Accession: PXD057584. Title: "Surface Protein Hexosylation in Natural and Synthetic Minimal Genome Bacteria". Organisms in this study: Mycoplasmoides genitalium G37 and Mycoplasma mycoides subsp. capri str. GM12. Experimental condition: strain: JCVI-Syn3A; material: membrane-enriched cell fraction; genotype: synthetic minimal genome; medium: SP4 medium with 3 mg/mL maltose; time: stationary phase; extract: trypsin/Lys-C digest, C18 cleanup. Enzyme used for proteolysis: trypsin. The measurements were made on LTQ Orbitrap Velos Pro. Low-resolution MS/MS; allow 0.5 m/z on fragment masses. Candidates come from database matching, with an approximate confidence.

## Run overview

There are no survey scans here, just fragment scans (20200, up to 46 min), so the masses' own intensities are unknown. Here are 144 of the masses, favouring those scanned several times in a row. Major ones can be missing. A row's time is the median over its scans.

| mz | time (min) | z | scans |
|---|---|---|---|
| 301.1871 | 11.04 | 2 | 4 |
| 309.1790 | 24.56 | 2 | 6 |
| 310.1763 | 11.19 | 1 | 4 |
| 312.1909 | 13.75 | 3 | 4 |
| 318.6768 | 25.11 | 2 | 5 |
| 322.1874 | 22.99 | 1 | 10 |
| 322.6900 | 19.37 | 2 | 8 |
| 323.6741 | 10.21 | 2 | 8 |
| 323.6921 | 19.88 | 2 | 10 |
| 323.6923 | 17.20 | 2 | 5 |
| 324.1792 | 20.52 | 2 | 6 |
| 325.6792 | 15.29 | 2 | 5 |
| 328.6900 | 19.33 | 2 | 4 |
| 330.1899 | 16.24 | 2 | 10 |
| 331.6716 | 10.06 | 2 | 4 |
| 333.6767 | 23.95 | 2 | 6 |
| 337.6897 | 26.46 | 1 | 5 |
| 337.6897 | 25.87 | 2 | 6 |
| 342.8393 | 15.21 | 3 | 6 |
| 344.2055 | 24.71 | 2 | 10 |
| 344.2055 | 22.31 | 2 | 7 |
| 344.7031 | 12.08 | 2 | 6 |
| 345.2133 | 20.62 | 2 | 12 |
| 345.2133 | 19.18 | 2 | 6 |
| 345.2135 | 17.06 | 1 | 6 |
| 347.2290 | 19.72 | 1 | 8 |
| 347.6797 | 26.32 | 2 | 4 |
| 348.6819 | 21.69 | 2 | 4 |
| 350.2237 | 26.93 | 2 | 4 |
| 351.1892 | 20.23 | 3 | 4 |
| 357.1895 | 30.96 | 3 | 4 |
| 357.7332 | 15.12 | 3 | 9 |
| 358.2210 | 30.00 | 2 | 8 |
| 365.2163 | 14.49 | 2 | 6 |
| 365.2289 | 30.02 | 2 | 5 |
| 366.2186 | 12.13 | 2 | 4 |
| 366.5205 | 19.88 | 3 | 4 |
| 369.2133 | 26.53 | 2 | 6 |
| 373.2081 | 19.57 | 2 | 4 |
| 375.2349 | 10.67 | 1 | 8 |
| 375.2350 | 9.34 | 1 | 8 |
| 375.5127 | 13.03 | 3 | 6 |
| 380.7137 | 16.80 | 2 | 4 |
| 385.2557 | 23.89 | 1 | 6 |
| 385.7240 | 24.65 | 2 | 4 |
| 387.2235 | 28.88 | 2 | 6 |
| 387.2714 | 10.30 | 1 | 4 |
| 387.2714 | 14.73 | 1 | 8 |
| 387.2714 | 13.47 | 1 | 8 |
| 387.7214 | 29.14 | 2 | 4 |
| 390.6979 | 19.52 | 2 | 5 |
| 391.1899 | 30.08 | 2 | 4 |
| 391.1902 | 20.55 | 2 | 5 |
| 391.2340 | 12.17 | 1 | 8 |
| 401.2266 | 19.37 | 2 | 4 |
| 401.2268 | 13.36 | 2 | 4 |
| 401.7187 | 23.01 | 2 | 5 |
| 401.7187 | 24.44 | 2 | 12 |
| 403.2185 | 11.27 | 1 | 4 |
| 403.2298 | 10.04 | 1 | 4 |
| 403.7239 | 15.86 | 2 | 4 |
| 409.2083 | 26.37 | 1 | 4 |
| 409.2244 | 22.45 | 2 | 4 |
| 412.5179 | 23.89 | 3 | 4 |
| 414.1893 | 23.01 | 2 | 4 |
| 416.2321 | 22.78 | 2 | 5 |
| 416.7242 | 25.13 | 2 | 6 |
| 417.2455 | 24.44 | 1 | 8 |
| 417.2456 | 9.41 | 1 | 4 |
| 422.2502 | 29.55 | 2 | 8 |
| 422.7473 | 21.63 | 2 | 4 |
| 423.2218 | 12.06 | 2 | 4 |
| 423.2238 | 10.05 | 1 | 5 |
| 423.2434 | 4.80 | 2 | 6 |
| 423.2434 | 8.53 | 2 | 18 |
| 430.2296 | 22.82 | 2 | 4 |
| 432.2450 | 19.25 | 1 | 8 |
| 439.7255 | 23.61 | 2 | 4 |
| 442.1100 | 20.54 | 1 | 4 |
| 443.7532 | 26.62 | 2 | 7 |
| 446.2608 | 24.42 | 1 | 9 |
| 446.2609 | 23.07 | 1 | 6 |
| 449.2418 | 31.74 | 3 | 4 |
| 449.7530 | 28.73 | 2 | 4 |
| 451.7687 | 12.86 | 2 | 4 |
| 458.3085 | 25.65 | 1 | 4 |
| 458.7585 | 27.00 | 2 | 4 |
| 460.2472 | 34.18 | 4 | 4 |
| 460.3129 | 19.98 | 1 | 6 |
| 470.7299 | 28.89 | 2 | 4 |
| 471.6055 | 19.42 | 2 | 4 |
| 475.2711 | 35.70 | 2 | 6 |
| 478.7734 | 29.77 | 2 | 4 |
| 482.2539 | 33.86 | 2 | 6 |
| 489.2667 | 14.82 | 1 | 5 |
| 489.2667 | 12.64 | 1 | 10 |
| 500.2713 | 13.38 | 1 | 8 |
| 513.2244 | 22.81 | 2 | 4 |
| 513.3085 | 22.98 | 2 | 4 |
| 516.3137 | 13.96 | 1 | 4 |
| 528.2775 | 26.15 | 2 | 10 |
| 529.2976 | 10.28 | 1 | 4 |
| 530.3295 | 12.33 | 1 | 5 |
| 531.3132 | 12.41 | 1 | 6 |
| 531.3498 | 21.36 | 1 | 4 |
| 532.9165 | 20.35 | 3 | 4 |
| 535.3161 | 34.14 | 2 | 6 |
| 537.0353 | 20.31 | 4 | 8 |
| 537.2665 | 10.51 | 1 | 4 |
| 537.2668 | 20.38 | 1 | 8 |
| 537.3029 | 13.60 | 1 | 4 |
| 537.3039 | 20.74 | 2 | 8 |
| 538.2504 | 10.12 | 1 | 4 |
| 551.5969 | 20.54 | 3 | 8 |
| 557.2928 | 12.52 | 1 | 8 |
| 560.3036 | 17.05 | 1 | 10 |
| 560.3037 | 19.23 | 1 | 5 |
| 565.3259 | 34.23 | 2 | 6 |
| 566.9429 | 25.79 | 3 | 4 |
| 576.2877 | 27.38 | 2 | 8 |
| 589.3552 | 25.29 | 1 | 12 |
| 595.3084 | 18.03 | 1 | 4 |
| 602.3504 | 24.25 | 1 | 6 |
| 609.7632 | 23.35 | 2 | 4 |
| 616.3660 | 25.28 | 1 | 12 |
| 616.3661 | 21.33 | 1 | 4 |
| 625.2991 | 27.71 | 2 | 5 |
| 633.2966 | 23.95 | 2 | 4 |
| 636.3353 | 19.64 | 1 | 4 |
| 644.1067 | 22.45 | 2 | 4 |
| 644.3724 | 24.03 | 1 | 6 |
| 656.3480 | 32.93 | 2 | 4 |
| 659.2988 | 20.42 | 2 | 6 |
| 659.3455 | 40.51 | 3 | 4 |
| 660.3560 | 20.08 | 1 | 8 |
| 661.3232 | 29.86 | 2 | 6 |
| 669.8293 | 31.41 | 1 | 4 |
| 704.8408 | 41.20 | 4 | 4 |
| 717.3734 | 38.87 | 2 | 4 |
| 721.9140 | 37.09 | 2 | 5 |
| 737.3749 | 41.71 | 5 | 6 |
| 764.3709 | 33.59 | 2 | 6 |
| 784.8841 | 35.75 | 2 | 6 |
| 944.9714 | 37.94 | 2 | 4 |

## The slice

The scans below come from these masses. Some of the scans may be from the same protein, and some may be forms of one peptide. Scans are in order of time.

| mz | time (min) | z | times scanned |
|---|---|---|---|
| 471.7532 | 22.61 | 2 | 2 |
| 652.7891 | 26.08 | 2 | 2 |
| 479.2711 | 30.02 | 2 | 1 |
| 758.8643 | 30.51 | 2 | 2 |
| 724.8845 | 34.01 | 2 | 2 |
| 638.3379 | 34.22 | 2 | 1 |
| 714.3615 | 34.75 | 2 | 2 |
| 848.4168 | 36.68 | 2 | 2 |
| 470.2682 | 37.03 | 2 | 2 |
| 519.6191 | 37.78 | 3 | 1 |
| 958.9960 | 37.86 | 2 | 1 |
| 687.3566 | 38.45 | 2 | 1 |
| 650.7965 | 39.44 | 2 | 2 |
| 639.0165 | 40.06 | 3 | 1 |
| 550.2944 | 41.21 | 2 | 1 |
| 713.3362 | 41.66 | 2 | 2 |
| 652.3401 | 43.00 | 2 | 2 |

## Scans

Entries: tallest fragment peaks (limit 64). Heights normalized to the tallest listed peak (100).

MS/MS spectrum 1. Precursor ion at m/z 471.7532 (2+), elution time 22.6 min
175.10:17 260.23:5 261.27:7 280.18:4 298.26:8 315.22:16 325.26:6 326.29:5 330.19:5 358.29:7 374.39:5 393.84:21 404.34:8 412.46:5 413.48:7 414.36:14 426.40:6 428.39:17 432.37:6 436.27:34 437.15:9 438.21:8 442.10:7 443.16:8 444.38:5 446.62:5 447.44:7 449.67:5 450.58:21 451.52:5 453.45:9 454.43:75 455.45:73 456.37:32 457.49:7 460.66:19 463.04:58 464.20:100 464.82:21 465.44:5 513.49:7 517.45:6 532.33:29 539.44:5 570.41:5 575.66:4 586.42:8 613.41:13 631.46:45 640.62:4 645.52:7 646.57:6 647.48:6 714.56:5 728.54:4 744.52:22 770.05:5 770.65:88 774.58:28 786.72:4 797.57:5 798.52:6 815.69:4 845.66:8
Fragment annotation:
175.10 → y1 +R
404.34 → y3 +TQ
517.45 → y4 +L
645.52 → y5 +Q
774.58 → y6 +E
298.26 → b3 +PAE
539.44 → b5 +QL
414.36 → y7-H2O^2+
280.18 → b3-H2O
463.04 → parent-H2O^2+
Call: PAEQLTQR (good)
From: Replicative DNA helicase (dnaB, A0AAE2JTM7, Mycoplasma mycoides)

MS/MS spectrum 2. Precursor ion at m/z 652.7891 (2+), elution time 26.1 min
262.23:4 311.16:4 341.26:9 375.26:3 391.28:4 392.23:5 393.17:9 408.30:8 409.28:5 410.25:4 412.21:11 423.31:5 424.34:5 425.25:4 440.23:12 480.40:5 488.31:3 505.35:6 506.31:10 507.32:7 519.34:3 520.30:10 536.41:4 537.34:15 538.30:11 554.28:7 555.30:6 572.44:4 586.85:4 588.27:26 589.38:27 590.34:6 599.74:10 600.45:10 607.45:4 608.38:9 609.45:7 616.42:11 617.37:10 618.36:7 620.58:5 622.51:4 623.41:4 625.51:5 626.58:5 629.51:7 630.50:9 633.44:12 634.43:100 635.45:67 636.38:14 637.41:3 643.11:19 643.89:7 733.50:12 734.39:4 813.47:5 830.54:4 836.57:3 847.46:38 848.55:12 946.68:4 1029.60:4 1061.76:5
Fragment annotation:
391.28 → y3 +DTR
520.30 → y4 +E
634.43 → y5 +N
733.50 → y6 +V
847.46 → y7 +N
424.34 → y7^2+
946.68 → y8 +V
588.27 → y10^2+ +ND
572.44 → b5
1029.60 → b9
616.42 → y5-H2O
830.54 → y7-NH3
341.26 → b3-H2O
440.23 → b4-H2O
554.28 → b5-H2O
734.39 → y6 13C
848.55 → y7 13C
Call: ENDVNVNEDTR (firm)
From: Aspartate--tRNA ligase (aspS, Q6MTR3, Mycoplasma mycoides)

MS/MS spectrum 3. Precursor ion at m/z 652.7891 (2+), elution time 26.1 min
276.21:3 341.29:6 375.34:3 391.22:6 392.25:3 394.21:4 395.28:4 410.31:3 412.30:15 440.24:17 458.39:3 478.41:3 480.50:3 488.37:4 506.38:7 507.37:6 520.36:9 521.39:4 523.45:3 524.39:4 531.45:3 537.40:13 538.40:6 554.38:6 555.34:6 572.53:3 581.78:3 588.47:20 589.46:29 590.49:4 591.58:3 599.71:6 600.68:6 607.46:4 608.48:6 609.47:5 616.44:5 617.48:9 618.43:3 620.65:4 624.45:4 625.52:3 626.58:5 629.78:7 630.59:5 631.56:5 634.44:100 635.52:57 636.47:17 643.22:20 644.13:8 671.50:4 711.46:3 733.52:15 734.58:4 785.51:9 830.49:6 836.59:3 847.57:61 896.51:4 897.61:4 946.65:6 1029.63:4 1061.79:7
Same precursor as scan 2 and at about the same time. Recurring here: scan 2's b5, b9, y4, y5, y6, y7, y8 and y10^2+.
Fragment annotation:
520.36 → y4
634.44 → y5 +N
733.52 → y6 +V
847.57 → y7 +N
946.65 → y8 +V
588.47 → y10^2+ +ND
458.39 → b4
572.53 → b5 +N
671.50 → b6 +V
785.51 → b7 +N
1029.63 → b9 +ED
616.44 → y5-H2O
617.48 → y5-NH3
830.49 → y7-NH3
341.29 → b3-H2O
440.24 → b4-H2O
554.38 → b5-H2O
896.51 → b8-H2O
521.39 → y4 13C
618.43 → y5-NH3 13C
734.58 → y6 13C
Call: ENDVNVNEDTR (firm)
From: Aspartate--tRNA ligase (aspS, Q6MTR3, Mycoplasma mycoides)

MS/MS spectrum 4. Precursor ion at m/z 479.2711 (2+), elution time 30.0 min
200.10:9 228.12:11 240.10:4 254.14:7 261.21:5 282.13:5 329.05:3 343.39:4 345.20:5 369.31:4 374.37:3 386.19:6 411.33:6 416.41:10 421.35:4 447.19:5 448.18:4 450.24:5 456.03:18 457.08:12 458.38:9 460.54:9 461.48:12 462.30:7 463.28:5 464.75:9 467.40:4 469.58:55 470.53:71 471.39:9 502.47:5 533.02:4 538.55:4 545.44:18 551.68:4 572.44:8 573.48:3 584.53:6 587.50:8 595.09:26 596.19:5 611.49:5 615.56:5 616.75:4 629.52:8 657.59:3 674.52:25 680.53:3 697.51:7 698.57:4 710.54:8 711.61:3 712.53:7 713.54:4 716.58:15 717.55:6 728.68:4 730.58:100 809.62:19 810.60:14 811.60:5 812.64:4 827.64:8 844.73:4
Fragment annotation:
261.21 → y2 +NK
374.37 → y3 +I
502.47 → y4 +Q
615.56 → y5 +I
730.58 → y6 +D
228.12 → b2 +LN
697.51 → b6
712.53 → y6-H2O
200.10 → a2
470.53 → parent-H2O^2+
698.57 → b6 13C
Call: LNDIQINK (firm)
From: Dihydroxyacetone kinase, DhaK subunit (dhaK, A0AAE2EHL3, Mycoplasma mycoides)

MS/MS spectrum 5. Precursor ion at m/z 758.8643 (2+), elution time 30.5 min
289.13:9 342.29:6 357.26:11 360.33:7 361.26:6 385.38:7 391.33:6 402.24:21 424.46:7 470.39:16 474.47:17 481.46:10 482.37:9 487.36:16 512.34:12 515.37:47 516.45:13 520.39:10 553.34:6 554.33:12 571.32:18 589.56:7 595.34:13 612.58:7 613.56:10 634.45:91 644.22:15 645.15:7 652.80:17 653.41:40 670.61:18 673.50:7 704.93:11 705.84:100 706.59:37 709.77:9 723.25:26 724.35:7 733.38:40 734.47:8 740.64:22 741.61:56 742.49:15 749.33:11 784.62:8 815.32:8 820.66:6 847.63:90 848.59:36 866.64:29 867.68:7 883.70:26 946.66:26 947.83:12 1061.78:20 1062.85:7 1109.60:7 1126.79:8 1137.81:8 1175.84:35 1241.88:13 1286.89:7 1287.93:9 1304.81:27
Relative to scan 2, this peptide measures about 212.15 Da heavier. Shared peaks include scan 2's y3, y4, y5, y6, y7, y7^2+ and y8. Shifted by that mass: scan 2's b5 to 784.62 (b7 here), b9 to 1241.88 (b11 here).
Fragment annotation:
391.33 → y3 +DTR
520.39 → y4 +E
634.45 → y5 +N
733.38 → y6 +V
847.63 → y7 +N
424.46 → y7^2+
946.66 → y8 +V
1061.78 → y9 +D
1175.84 → y10 +N
1304.81 → y11 +E
709.77 → y12^2+ +L
342.29 → b3 +VLE
670.61 → b6 +NDV
784.62 → b7 +N
883.70 → b8 +V
1126.79 → b10 +NE
1241.88 → b11 +D
1286.89 → y11-H2O
553.34 → b5-H2O
866.64 → b8-NH3
1109.60 → b10-NH3
734.47 → y6 13C
848.59 → y7 13C
867.68 → b8-NH3 13C
947.83 → y8 13C
1062.85 → y9 13C
Call: VLENDVNVNEDTR (firm)
From: Aspartate--tRNA ligase (aspS, Q6MTR3, Mycoplasma mycoides)

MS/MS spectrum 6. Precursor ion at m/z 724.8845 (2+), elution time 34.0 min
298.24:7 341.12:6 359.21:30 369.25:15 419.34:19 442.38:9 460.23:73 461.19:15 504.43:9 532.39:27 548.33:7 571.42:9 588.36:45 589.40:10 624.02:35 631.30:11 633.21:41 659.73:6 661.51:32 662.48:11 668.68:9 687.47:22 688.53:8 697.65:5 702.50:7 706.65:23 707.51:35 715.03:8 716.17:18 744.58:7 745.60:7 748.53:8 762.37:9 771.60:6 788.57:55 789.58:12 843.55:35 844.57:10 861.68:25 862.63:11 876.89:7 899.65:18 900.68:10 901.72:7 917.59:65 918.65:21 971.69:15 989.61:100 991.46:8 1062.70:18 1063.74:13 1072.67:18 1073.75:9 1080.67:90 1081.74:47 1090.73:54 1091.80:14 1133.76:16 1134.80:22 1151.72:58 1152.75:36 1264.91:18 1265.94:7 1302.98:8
Fragment annotation: no ion series assigned
Call: no confident match

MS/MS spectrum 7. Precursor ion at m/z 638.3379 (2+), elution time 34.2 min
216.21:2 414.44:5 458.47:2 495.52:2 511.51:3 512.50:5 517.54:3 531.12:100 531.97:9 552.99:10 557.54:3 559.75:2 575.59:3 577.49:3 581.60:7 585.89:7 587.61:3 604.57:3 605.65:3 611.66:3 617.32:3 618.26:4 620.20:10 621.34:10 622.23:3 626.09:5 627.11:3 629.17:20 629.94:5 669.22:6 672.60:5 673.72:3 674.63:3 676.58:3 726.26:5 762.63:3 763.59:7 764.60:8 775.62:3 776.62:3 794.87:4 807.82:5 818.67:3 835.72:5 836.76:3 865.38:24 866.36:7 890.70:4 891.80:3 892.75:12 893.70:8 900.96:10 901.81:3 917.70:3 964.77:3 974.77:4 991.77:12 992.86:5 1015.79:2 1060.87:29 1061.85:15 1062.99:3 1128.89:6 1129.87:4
Fragment annotation:
458.47 → y4
557.54 → y5 +V
672.60 → y6 +D
835.72 → y7 +Y
892.75 → y8 +G
1060.87 → y10 +PA
531.12 → y10^2+
216.21 → b2 +TN
604.57 → b6
917.70 → b9 +DVV
673.72 → y6 13C
836.76 → y7 13C
893.70 → y8 13C
1061.85 → y10 13C
Call: TNPAGYDVVLAR (firm)
From: High affinity transport system p37 family protein (TS59_0880, A0AAE2EJ81, Mycoplasma mycoides)

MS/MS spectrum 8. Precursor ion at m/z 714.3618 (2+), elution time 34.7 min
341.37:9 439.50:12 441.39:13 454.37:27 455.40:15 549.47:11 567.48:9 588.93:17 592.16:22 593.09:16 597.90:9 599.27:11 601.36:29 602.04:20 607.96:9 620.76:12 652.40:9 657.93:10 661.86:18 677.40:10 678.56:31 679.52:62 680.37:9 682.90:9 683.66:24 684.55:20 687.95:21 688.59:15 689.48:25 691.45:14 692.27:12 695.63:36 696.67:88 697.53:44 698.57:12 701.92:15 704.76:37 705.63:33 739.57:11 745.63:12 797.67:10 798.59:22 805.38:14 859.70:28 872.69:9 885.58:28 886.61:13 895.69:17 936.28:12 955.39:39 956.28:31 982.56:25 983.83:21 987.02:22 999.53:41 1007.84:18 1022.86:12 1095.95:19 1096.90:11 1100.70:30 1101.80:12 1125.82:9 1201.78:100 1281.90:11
Fragment annotation:
441.39 → y3 +FFK
798.59 → y6 +NDQ
885.58 → y7 +S
999.53 → y8 +N
1100.70 → y9 +T
1201.78 → y10 +T
859.70 → b8
1281.90 → b11 +QFF
982.56 → y8-NH3
886.61 → y7 13C
1101.80 → y9 13C
Call: IITTNSNDQFFK (firm)
From: Uncharacterized protein (TS59_0586, A0AAE2EJ45, Mycoplasma mycoides)

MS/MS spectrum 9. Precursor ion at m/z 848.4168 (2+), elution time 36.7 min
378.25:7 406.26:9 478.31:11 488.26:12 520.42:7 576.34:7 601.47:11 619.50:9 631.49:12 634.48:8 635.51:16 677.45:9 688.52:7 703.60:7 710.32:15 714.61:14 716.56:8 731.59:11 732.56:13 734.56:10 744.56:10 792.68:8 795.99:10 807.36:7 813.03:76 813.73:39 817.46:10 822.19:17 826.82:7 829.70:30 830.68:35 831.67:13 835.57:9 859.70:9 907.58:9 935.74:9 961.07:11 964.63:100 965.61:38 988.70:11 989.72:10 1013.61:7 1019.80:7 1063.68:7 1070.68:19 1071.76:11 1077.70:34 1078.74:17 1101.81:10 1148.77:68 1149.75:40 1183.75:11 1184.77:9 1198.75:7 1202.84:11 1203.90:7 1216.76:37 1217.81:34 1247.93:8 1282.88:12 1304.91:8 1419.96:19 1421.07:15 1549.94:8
Fragment annotation:
406.26 → y3 +C[+57.0215]VK
576.34 → y5 +GI
677.45 → y6 +T
792.68 → y7 +D
907.58 → y8 +D
964.63 → y9 +G
1077.70 → y10 +I
1148.77 → y11 +A
1247.93 → y12 +V
1304.91 → y13 +G
1419.96 → y14 +N[+0.9840]
619.50 → b6
732.56 → b7 +I
1019.80 → b10 +GDD
1549.94 → b15
601.47 → b6-H2O
714.61 → b7-H2O
520.42 → a5
965.61 → y9 13C
1078.74 → y10 13C
1149.75 → y11 13C
1421.07 → y14 13C
Call: YIN[+0.9840]GVAIGDDTGIC[+57.0215]VK (good)
From: dITP/XTP pyrophosphatase (MSC_0616, Q6MT00, Mycoplasma mycoides)

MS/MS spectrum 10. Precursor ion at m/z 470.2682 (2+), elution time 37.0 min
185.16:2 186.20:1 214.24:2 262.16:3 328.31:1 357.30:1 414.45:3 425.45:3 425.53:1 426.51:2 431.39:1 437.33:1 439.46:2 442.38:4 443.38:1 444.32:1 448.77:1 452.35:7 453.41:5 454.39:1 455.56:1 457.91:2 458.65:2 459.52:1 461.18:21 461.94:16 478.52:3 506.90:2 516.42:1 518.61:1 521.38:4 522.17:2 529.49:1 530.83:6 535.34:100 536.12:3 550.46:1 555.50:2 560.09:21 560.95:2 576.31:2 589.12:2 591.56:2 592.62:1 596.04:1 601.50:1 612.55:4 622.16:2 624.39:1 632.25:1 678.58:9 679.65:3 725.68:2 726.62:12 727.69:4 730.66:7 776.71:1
Fragment annotation: no ion series assigned
Call: no confident match

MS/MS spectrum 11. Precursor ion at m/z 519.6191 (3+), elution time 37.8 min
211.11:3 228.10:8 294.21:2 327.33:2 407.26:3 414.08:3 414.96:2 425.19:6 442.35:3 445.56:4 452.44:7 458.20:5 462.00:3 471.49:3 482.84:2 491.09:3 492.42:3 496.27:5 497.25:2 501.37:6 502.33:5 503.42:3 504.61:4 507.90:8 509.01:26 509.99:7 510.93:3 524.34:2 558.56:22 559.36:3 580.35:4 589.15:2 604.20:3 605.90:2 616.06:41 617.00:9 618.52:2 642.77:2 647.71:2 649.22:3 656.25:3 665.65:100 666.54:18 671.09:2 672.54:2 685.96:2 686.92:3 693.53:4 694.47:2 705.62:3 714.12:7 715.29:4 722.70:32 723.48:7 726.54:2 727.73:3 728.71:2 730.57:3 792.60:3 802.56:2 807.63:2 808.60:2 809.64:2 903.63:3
Fragment annotation:
294.21 → y2 +FK
407.26 → y3 +I
802.56 → y7
509.01 → y9^2+ +IT
558.56 → y10^2+ +V
616.06 → y11^2+ +D
665.65 → y12^2+ +V
722.70 → y13^2+ +N
228.10 → b2 +LN
327.33 → b3 +V
442.35 → b4 +D
211.11 → b2-NH3
Call: LNVDVITSGNHIFK (firm)
From: YmdB-like family protein (TS59_0539, A0AAE2EI21, Mycoplasma mycoides)

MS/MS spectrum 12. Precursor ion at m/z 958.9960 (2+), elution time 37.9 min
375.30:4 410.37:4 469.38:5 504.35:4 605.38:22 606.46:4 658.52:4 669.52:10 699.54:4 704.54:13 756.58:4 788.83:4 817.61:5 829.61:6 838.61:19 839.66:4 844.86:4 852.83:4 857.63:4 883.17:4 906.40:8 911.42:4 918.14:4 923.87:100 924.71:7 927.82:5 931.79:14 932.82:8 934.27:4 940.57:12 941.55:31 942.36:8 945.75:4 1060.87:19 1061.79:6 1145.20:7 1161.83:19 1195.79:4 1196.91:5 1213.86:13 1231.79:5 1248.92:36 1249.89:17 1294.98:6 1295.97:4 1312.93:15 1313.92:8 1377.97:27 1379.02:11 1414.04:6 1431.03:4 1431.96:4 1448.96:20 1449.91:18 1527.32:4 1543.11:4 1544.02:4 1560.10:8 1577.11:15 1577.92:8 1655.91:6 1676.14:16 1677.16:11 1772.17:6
Fragment annotation:
375.30 → y3 +IDK
504.35 → y4 +E
605.38 → y5 +T
704.54 → y6 +V
817.61 → y7 +L
931.79 → y8 +N
1060.87 → y9 +E
1161.83 → y10 +T
1248.92 → y11 +S
1377.97 → y12 +E
1448.96 → y13 +A
1577.11 → y14 +Q
1676.14 → y15 +V
838.61 → y15^2+
469.38 → b4
669.52 → b6 +AE
756.58 → b7 +S
857.63 → b8 +T
1213.86 → b11 +ENL
1312.93 → b12 +V
1414.04 → b13 +T
1543.11 → b14 +E
1655.91 → b15 +I
1231.79 → y11-NH3
1431.03 → y13-H2O
1431.96 → y13-NH3
1560.10 → y14-NH3
1195.79 → b11-H2O
1196.91 → b11-NH3
1294.98 → b12-H2O
606.46 → y5 13C
932.82 → y8 13C
1061.79 → y9 13C
1249.89 → y11 13C
1313.92 → b12 13C
1379.02 → y12 13C
1449.91 → y13 13C
1544.02 → b14 13C
1577.92 → y14 13C
1677.16 → y15 13C
Call: LQVQAESTENLVTEIDK (firm)
From: High affinity transport system p37 family protein (TS59_0880, A0AAE2EJ81, Mycoplasma mycoides)

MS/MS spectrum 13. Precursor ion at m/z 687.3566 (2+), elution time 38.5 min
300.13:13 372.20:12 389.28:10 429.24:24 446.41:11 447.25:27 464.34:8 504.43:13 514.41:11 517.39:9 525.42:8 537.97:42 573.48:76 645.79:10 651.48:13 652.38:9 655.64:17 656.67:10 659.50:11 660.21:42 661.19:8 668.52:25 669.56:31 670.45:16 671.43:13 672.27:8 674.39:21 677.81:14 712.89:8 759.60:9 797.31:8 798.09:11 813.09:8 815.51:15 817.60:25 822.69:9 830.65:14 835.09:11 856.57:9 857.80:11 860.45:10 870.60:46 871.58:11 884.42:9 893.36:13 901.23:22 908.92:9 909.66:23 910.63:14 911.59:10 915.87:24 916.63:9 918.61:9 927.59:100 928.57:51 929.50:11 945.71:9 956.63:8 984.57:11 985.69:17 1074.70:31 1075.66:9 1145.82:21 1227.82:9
Fragment annotation:
674.39 → y6
870.60 → y8 +PV
927.59 → y9 +G
464.34 → y9^2+
1074.70 → y10 +F
537.97 → y10^2+
1145.82 → y11 +A
573.48 → y11^2+
300.13 → b3 +DIA
504.43 → b5 +FG
984.57 → b10
1227.82 → b12 +EN
372.20 → y3-H2O
956.63 → a10
429.24 → b4-H2O or y4-H2O
447.25 → y4 or b4
909.66 → b9-H2O or y9-H2O
871.58 → y8 13C
928.57 → y9 13C
1075.66 → y10 13C
Call: DIAFGPVNLGENK (firm)
From: Energy-coupling factor transporter ATP-binding protein EcfA2 (ecfA2, Q6MSQ2, Mycoplasma mycoides)

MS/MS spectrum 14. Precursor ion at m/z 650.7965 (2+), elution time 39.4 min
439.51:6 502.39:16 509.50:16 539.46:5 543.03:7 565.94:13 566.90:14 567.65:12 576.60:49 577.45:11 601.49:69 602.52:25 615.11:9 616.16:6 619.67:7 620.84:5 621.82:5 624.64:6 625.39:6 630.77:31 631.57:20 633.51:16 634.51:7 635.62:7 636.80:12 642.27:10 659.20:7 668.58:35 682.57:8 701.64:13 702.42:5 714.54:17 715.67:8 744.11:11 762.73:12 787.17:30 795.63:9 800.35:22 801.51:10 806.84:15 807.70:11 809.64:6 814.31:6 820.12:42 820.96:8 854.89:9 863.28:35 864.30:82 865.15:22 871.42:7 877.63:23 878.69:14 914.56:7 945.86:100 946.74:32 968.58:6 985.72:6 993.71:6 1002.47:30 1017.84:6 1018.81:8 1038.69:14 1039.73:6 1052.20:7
Fragment annotation:
682.57 → y5
795.63 → y6 +L
1038.69 → y8 +DQ
968.58 → b8
1039.73 → y8 13C
Call: DFDQLDAYWK (tentative)
From: Uncharacterized protein (TS59_0586, A0AAE2EJ45, Mycoplasma mycoides), if the peptide is right

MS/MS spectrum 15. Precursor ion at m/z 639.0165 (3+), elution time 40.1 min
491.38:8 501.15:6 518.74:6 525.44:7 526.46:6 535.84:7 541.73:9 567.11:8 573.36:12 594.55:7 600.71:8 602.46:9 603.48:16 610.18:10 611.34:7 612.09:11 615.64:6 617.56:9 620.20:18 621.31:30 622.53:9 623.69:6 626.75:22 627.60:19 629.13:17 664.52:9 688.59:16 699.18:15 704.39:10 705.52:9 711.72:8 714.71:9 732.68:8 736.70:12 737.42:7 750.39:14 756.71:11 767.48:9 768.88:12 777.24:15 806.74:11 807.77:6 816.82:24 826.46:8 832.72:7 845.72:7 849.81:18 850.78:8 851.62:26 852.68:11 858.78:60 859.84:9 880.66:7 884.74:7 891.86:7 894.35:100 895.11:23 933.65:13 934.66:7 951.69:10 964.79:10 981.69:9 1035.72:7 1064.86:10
Fragment annotation:
573.36 → y5
688.59 → y6 +D
851.62 → y7 +Y
964.79 → y8 +L
1035.72 → y9 +A
711.72 → y13^2+
777.24 → y14^2+ +M
858.78 → y15^2+ +Y
894.35 → y16^2+ +A
767.48 → b7
880.66 → b8 +I
951.69 → b9 +A
1064.86 → b10 +L
852.68 → y7 13C
Call: KAYMTTAIALYDAINKK (firm)
From: dITP/XTP pyrophosphatase (MSC_0616, Q6MT00, Mycoplasma mycoides)

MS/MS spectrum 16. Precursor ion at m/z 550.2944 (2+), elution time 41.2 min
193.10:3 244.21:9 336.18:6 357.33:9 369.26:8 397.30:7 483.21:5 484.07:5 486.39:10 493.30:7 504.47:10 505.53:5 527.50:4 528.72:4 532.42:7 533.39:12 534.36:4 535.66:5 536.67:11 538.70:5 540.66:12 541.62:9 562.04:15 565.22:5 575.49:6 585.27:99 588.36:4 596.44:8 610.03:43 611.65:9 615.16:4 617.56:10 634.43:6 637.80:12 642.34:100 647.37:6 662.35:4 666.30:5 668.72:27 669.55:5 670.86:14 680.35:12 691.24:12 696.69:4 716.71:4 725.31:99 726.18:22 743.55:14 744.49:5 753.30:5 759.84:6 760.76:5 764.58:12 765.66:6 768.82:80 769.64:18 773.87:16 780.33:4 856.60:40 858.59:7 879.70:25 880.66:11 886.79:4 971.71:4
Fragment annotation:
244.21 → y2 +PK
357.33 → y3 +I
504.47 → y4 +F
617.56 → y5 +I
764.58 → y6 +F
879.70 → y7 +D
336.18 → b3 +GYD
483.21 → b4 +F
596.44 → b5 +I
743.55 → b6 +F
856.60 → b7 +I
744.49 → b6 13C
765.66 → y6 13C
880.66 → y7 13C
Call: GYDFIFIPK (firm)
From: dITP/XTP pyrophosphatase (MSC_0616, Q6MT00, Mycoplasma mycoides)

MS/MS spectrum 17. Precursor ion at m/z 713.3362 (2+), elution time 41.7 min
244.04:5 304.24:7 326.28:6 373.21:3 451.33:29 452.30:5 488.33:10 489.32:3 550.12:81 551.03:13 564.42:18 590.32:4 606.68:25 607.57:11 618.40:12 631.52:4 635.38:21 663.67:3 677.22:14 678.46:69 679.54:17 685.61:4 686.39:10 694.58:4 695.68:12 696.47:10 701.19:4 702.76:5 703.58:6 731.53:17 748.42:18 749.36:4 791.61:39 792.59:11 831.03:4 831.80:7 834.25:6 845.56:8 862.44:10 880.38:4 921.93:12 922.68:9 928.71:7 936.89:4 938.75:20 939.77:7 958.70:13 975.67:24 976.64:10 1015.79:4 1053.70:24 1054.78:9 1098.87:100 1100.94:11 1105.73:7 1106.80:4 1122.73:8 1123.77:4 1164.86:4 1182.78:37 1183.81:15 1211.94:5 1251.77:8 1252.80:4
Fragment annotation:
304.24 → y2 +ER
451.33 → y3 +F
564.42 → y4 +L
678.46 → y5 +N
791.61 → y6 +I
938.75 → y7 +F
1053.70 → y8 +D
1182.78 → y9 +E
373.21 → b3 +[+57.0215]-GEE
488.33 → b4 +D
635.38 → b5 +F
748.42 → b6 +I
862.44 → b7 +N
975.67 → b8 +L
1122.73 → b9 +F
1251.77 → b10 +E
1164.86 → y9-H2O
845.56 → b7-NH3
1105.73 → b9-NH3
452.30 → y3 13C
489.32 → b4 13C
679.54 → y5 13C
749.36 → b6 13C
792.59 → y6 13C
939.77 → y7 13C
976.64 → b8 13C
1054.78 → y8 13C
1106.80 → b9-NH3 13C
1123.77 → b9 13C
1183.81 → y9 13C
1252.80 → b10 13C
Call: [+57.0215]-GEEDFINLFER (tentative) or GE[+57.0215]EDFINLFER (speculative)
The site of the modification is ambiguous.
From: Energy-coupling factor transporter ATP-binding protein EcfA2 (ecfA2, Q6MSQ2, Mycoplasma mycoides), if the peptide is right

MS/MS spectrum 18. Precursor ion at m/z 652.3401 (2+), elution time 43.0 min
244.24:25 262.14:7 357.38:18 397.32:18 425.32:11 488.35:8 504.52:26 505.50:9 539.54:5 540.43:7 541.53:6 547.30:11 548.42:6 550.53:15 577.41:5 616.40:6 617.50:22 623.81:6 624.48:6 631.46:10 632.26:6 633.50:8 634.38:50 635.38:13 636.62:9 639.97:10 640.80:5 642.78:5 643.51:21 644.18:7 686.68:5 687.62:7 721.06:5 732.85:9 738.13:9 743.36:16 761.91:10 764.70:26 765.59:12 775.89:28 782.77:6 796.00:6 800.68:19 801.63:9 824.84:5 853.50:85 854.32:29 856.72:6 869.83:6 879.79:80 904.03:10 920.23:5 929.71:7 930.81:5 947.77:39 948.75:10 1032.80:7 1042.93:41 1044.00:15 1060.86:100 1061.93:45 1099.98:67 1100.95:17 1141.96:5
Relative to scan 16, this peptide measures about 204.09 Da heavier. Shared peaks include scan 16's y3, y4, y5, y6 and y7. Moved by the same mass: scan 16's b3 to 540.43 (b5 here), b4 to 687.62 (b6 here), b5 to 800.68 (b7 here), b6 to 947.77 (b8 here), b7 to 1060.86 (b9 here).
Fragment annotation:
357.38 → y3 +IPK
504.52 → y4 +F
617.50 → y5 +I
764.70 → y6 +F
879.79 → y7 +D
1042.93 → y8 +Y
1099.98 → y9 +G
550.53 → y9^2+
425.32 → b4
540.43 → b5 +D
687.62 → b6 +F
800.68 → b7 +I
947.77 → b8 +F
1060.86 → b9 +I
782.77 → b7-H2O
929.71 → b8-H2O
397.32 → a4
1032.80 → a9
244.24 → y2 or b3-H2O
643.51 → parent-H2O^2+
505.50 → y4 13C
765.59 → y6 13C
801.63 → b7 13C
930.81 → b8-H2O 13C
948.75 → b8 13C
1044.00 → y8 13C
1061.93 → b9 13C
1100.95 → y9 13C
Call: GFGYDFIFIPK (firm)
From: dITP/XTP pyrophosphatase (MSC_0616, Q6MT00, Mycoplasma mycoides)

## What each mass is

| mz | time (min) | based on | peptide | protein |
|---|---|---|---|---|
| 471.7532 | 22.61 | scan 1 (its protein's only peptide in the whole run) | PAEQLTQR | dnaB (rests on one peptide) |
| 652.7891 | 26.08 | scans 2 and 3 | ENDVNVNEDTR | aspS |
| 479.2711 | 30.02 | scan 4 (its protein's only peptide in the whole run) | LNDIQINK | dhaK (rests on one peptide) |
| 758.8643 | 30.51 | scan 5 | VLENDVNVNEDTR | aspS |
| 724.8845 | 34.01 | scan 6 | no label | - |
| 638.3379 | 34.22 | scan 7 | TNPAGYDVVLAR | High affinity transport system p37 family protein (A0AAE2EJ81) |
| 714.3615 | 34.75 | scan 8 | IITTNSNDQFFK | Uncharacterized protein (A0AAE2EJ45) |
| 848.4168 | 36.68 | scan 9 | YIN[+0.9840]GVAIGDDTGIC[+57.0215]VK | MSC_0616 |
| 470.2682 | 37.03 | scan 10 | no label | - |
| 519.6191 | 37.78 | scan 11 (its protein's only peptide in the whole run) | LNVDVITSGNHIFK | YmdB-like family protein (A0AAE2EI21) (rests on one peptide) |
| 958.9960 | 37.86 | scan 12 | LQVQAESTENLVTEIDK | High affinity transport system p37 family protein (A0AAE2EJ81) |
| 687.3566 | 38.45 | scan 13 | DIAFGPVNLGENK | ecfA2 |
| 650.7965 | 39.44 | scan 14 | DFDQLDAYWK (only a guess) | Uncharacterized protein (A0AAE2EJ45), if the peptide is right |
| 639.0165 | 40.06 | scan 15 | KAYMTTAIALYDAINKK | MSC_0616 |
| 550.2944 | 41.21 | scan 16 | GYDFIFIPK | MSC_0616 |
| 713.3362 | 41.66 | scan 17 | [+57.0215]-GEEDFINLFER (only a guess) | ecfA2, if the peptide is right |
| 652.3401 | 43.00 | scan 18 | GFGYDFIFIPK | MSC_0616 |

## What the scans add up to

- Scans 2, 3 and 5: 2 peptides of Aspartate--tRNA ligase (aspS, Q6MTR3, Mycoplasma mycoides). These scans cover residues 107-119 of its 574 residues.
- Scans 7 and 12: 2 peptides of High affinity transport system p37 family protein (TS59_0880, A0AAE2EJ81, Mycoplasma mycoides). These scans cover residues 409-420 and 468-484 of its 490 residues.
- Scans 9, 15, 16 and 18: 4 peptides of dITP/XTP pyrophosphatase (MSC_0616, Q6MT00, Mycoplasma mycoides). These scans cover residues 61-76, 117-133 and 155-165 of its 200 residues.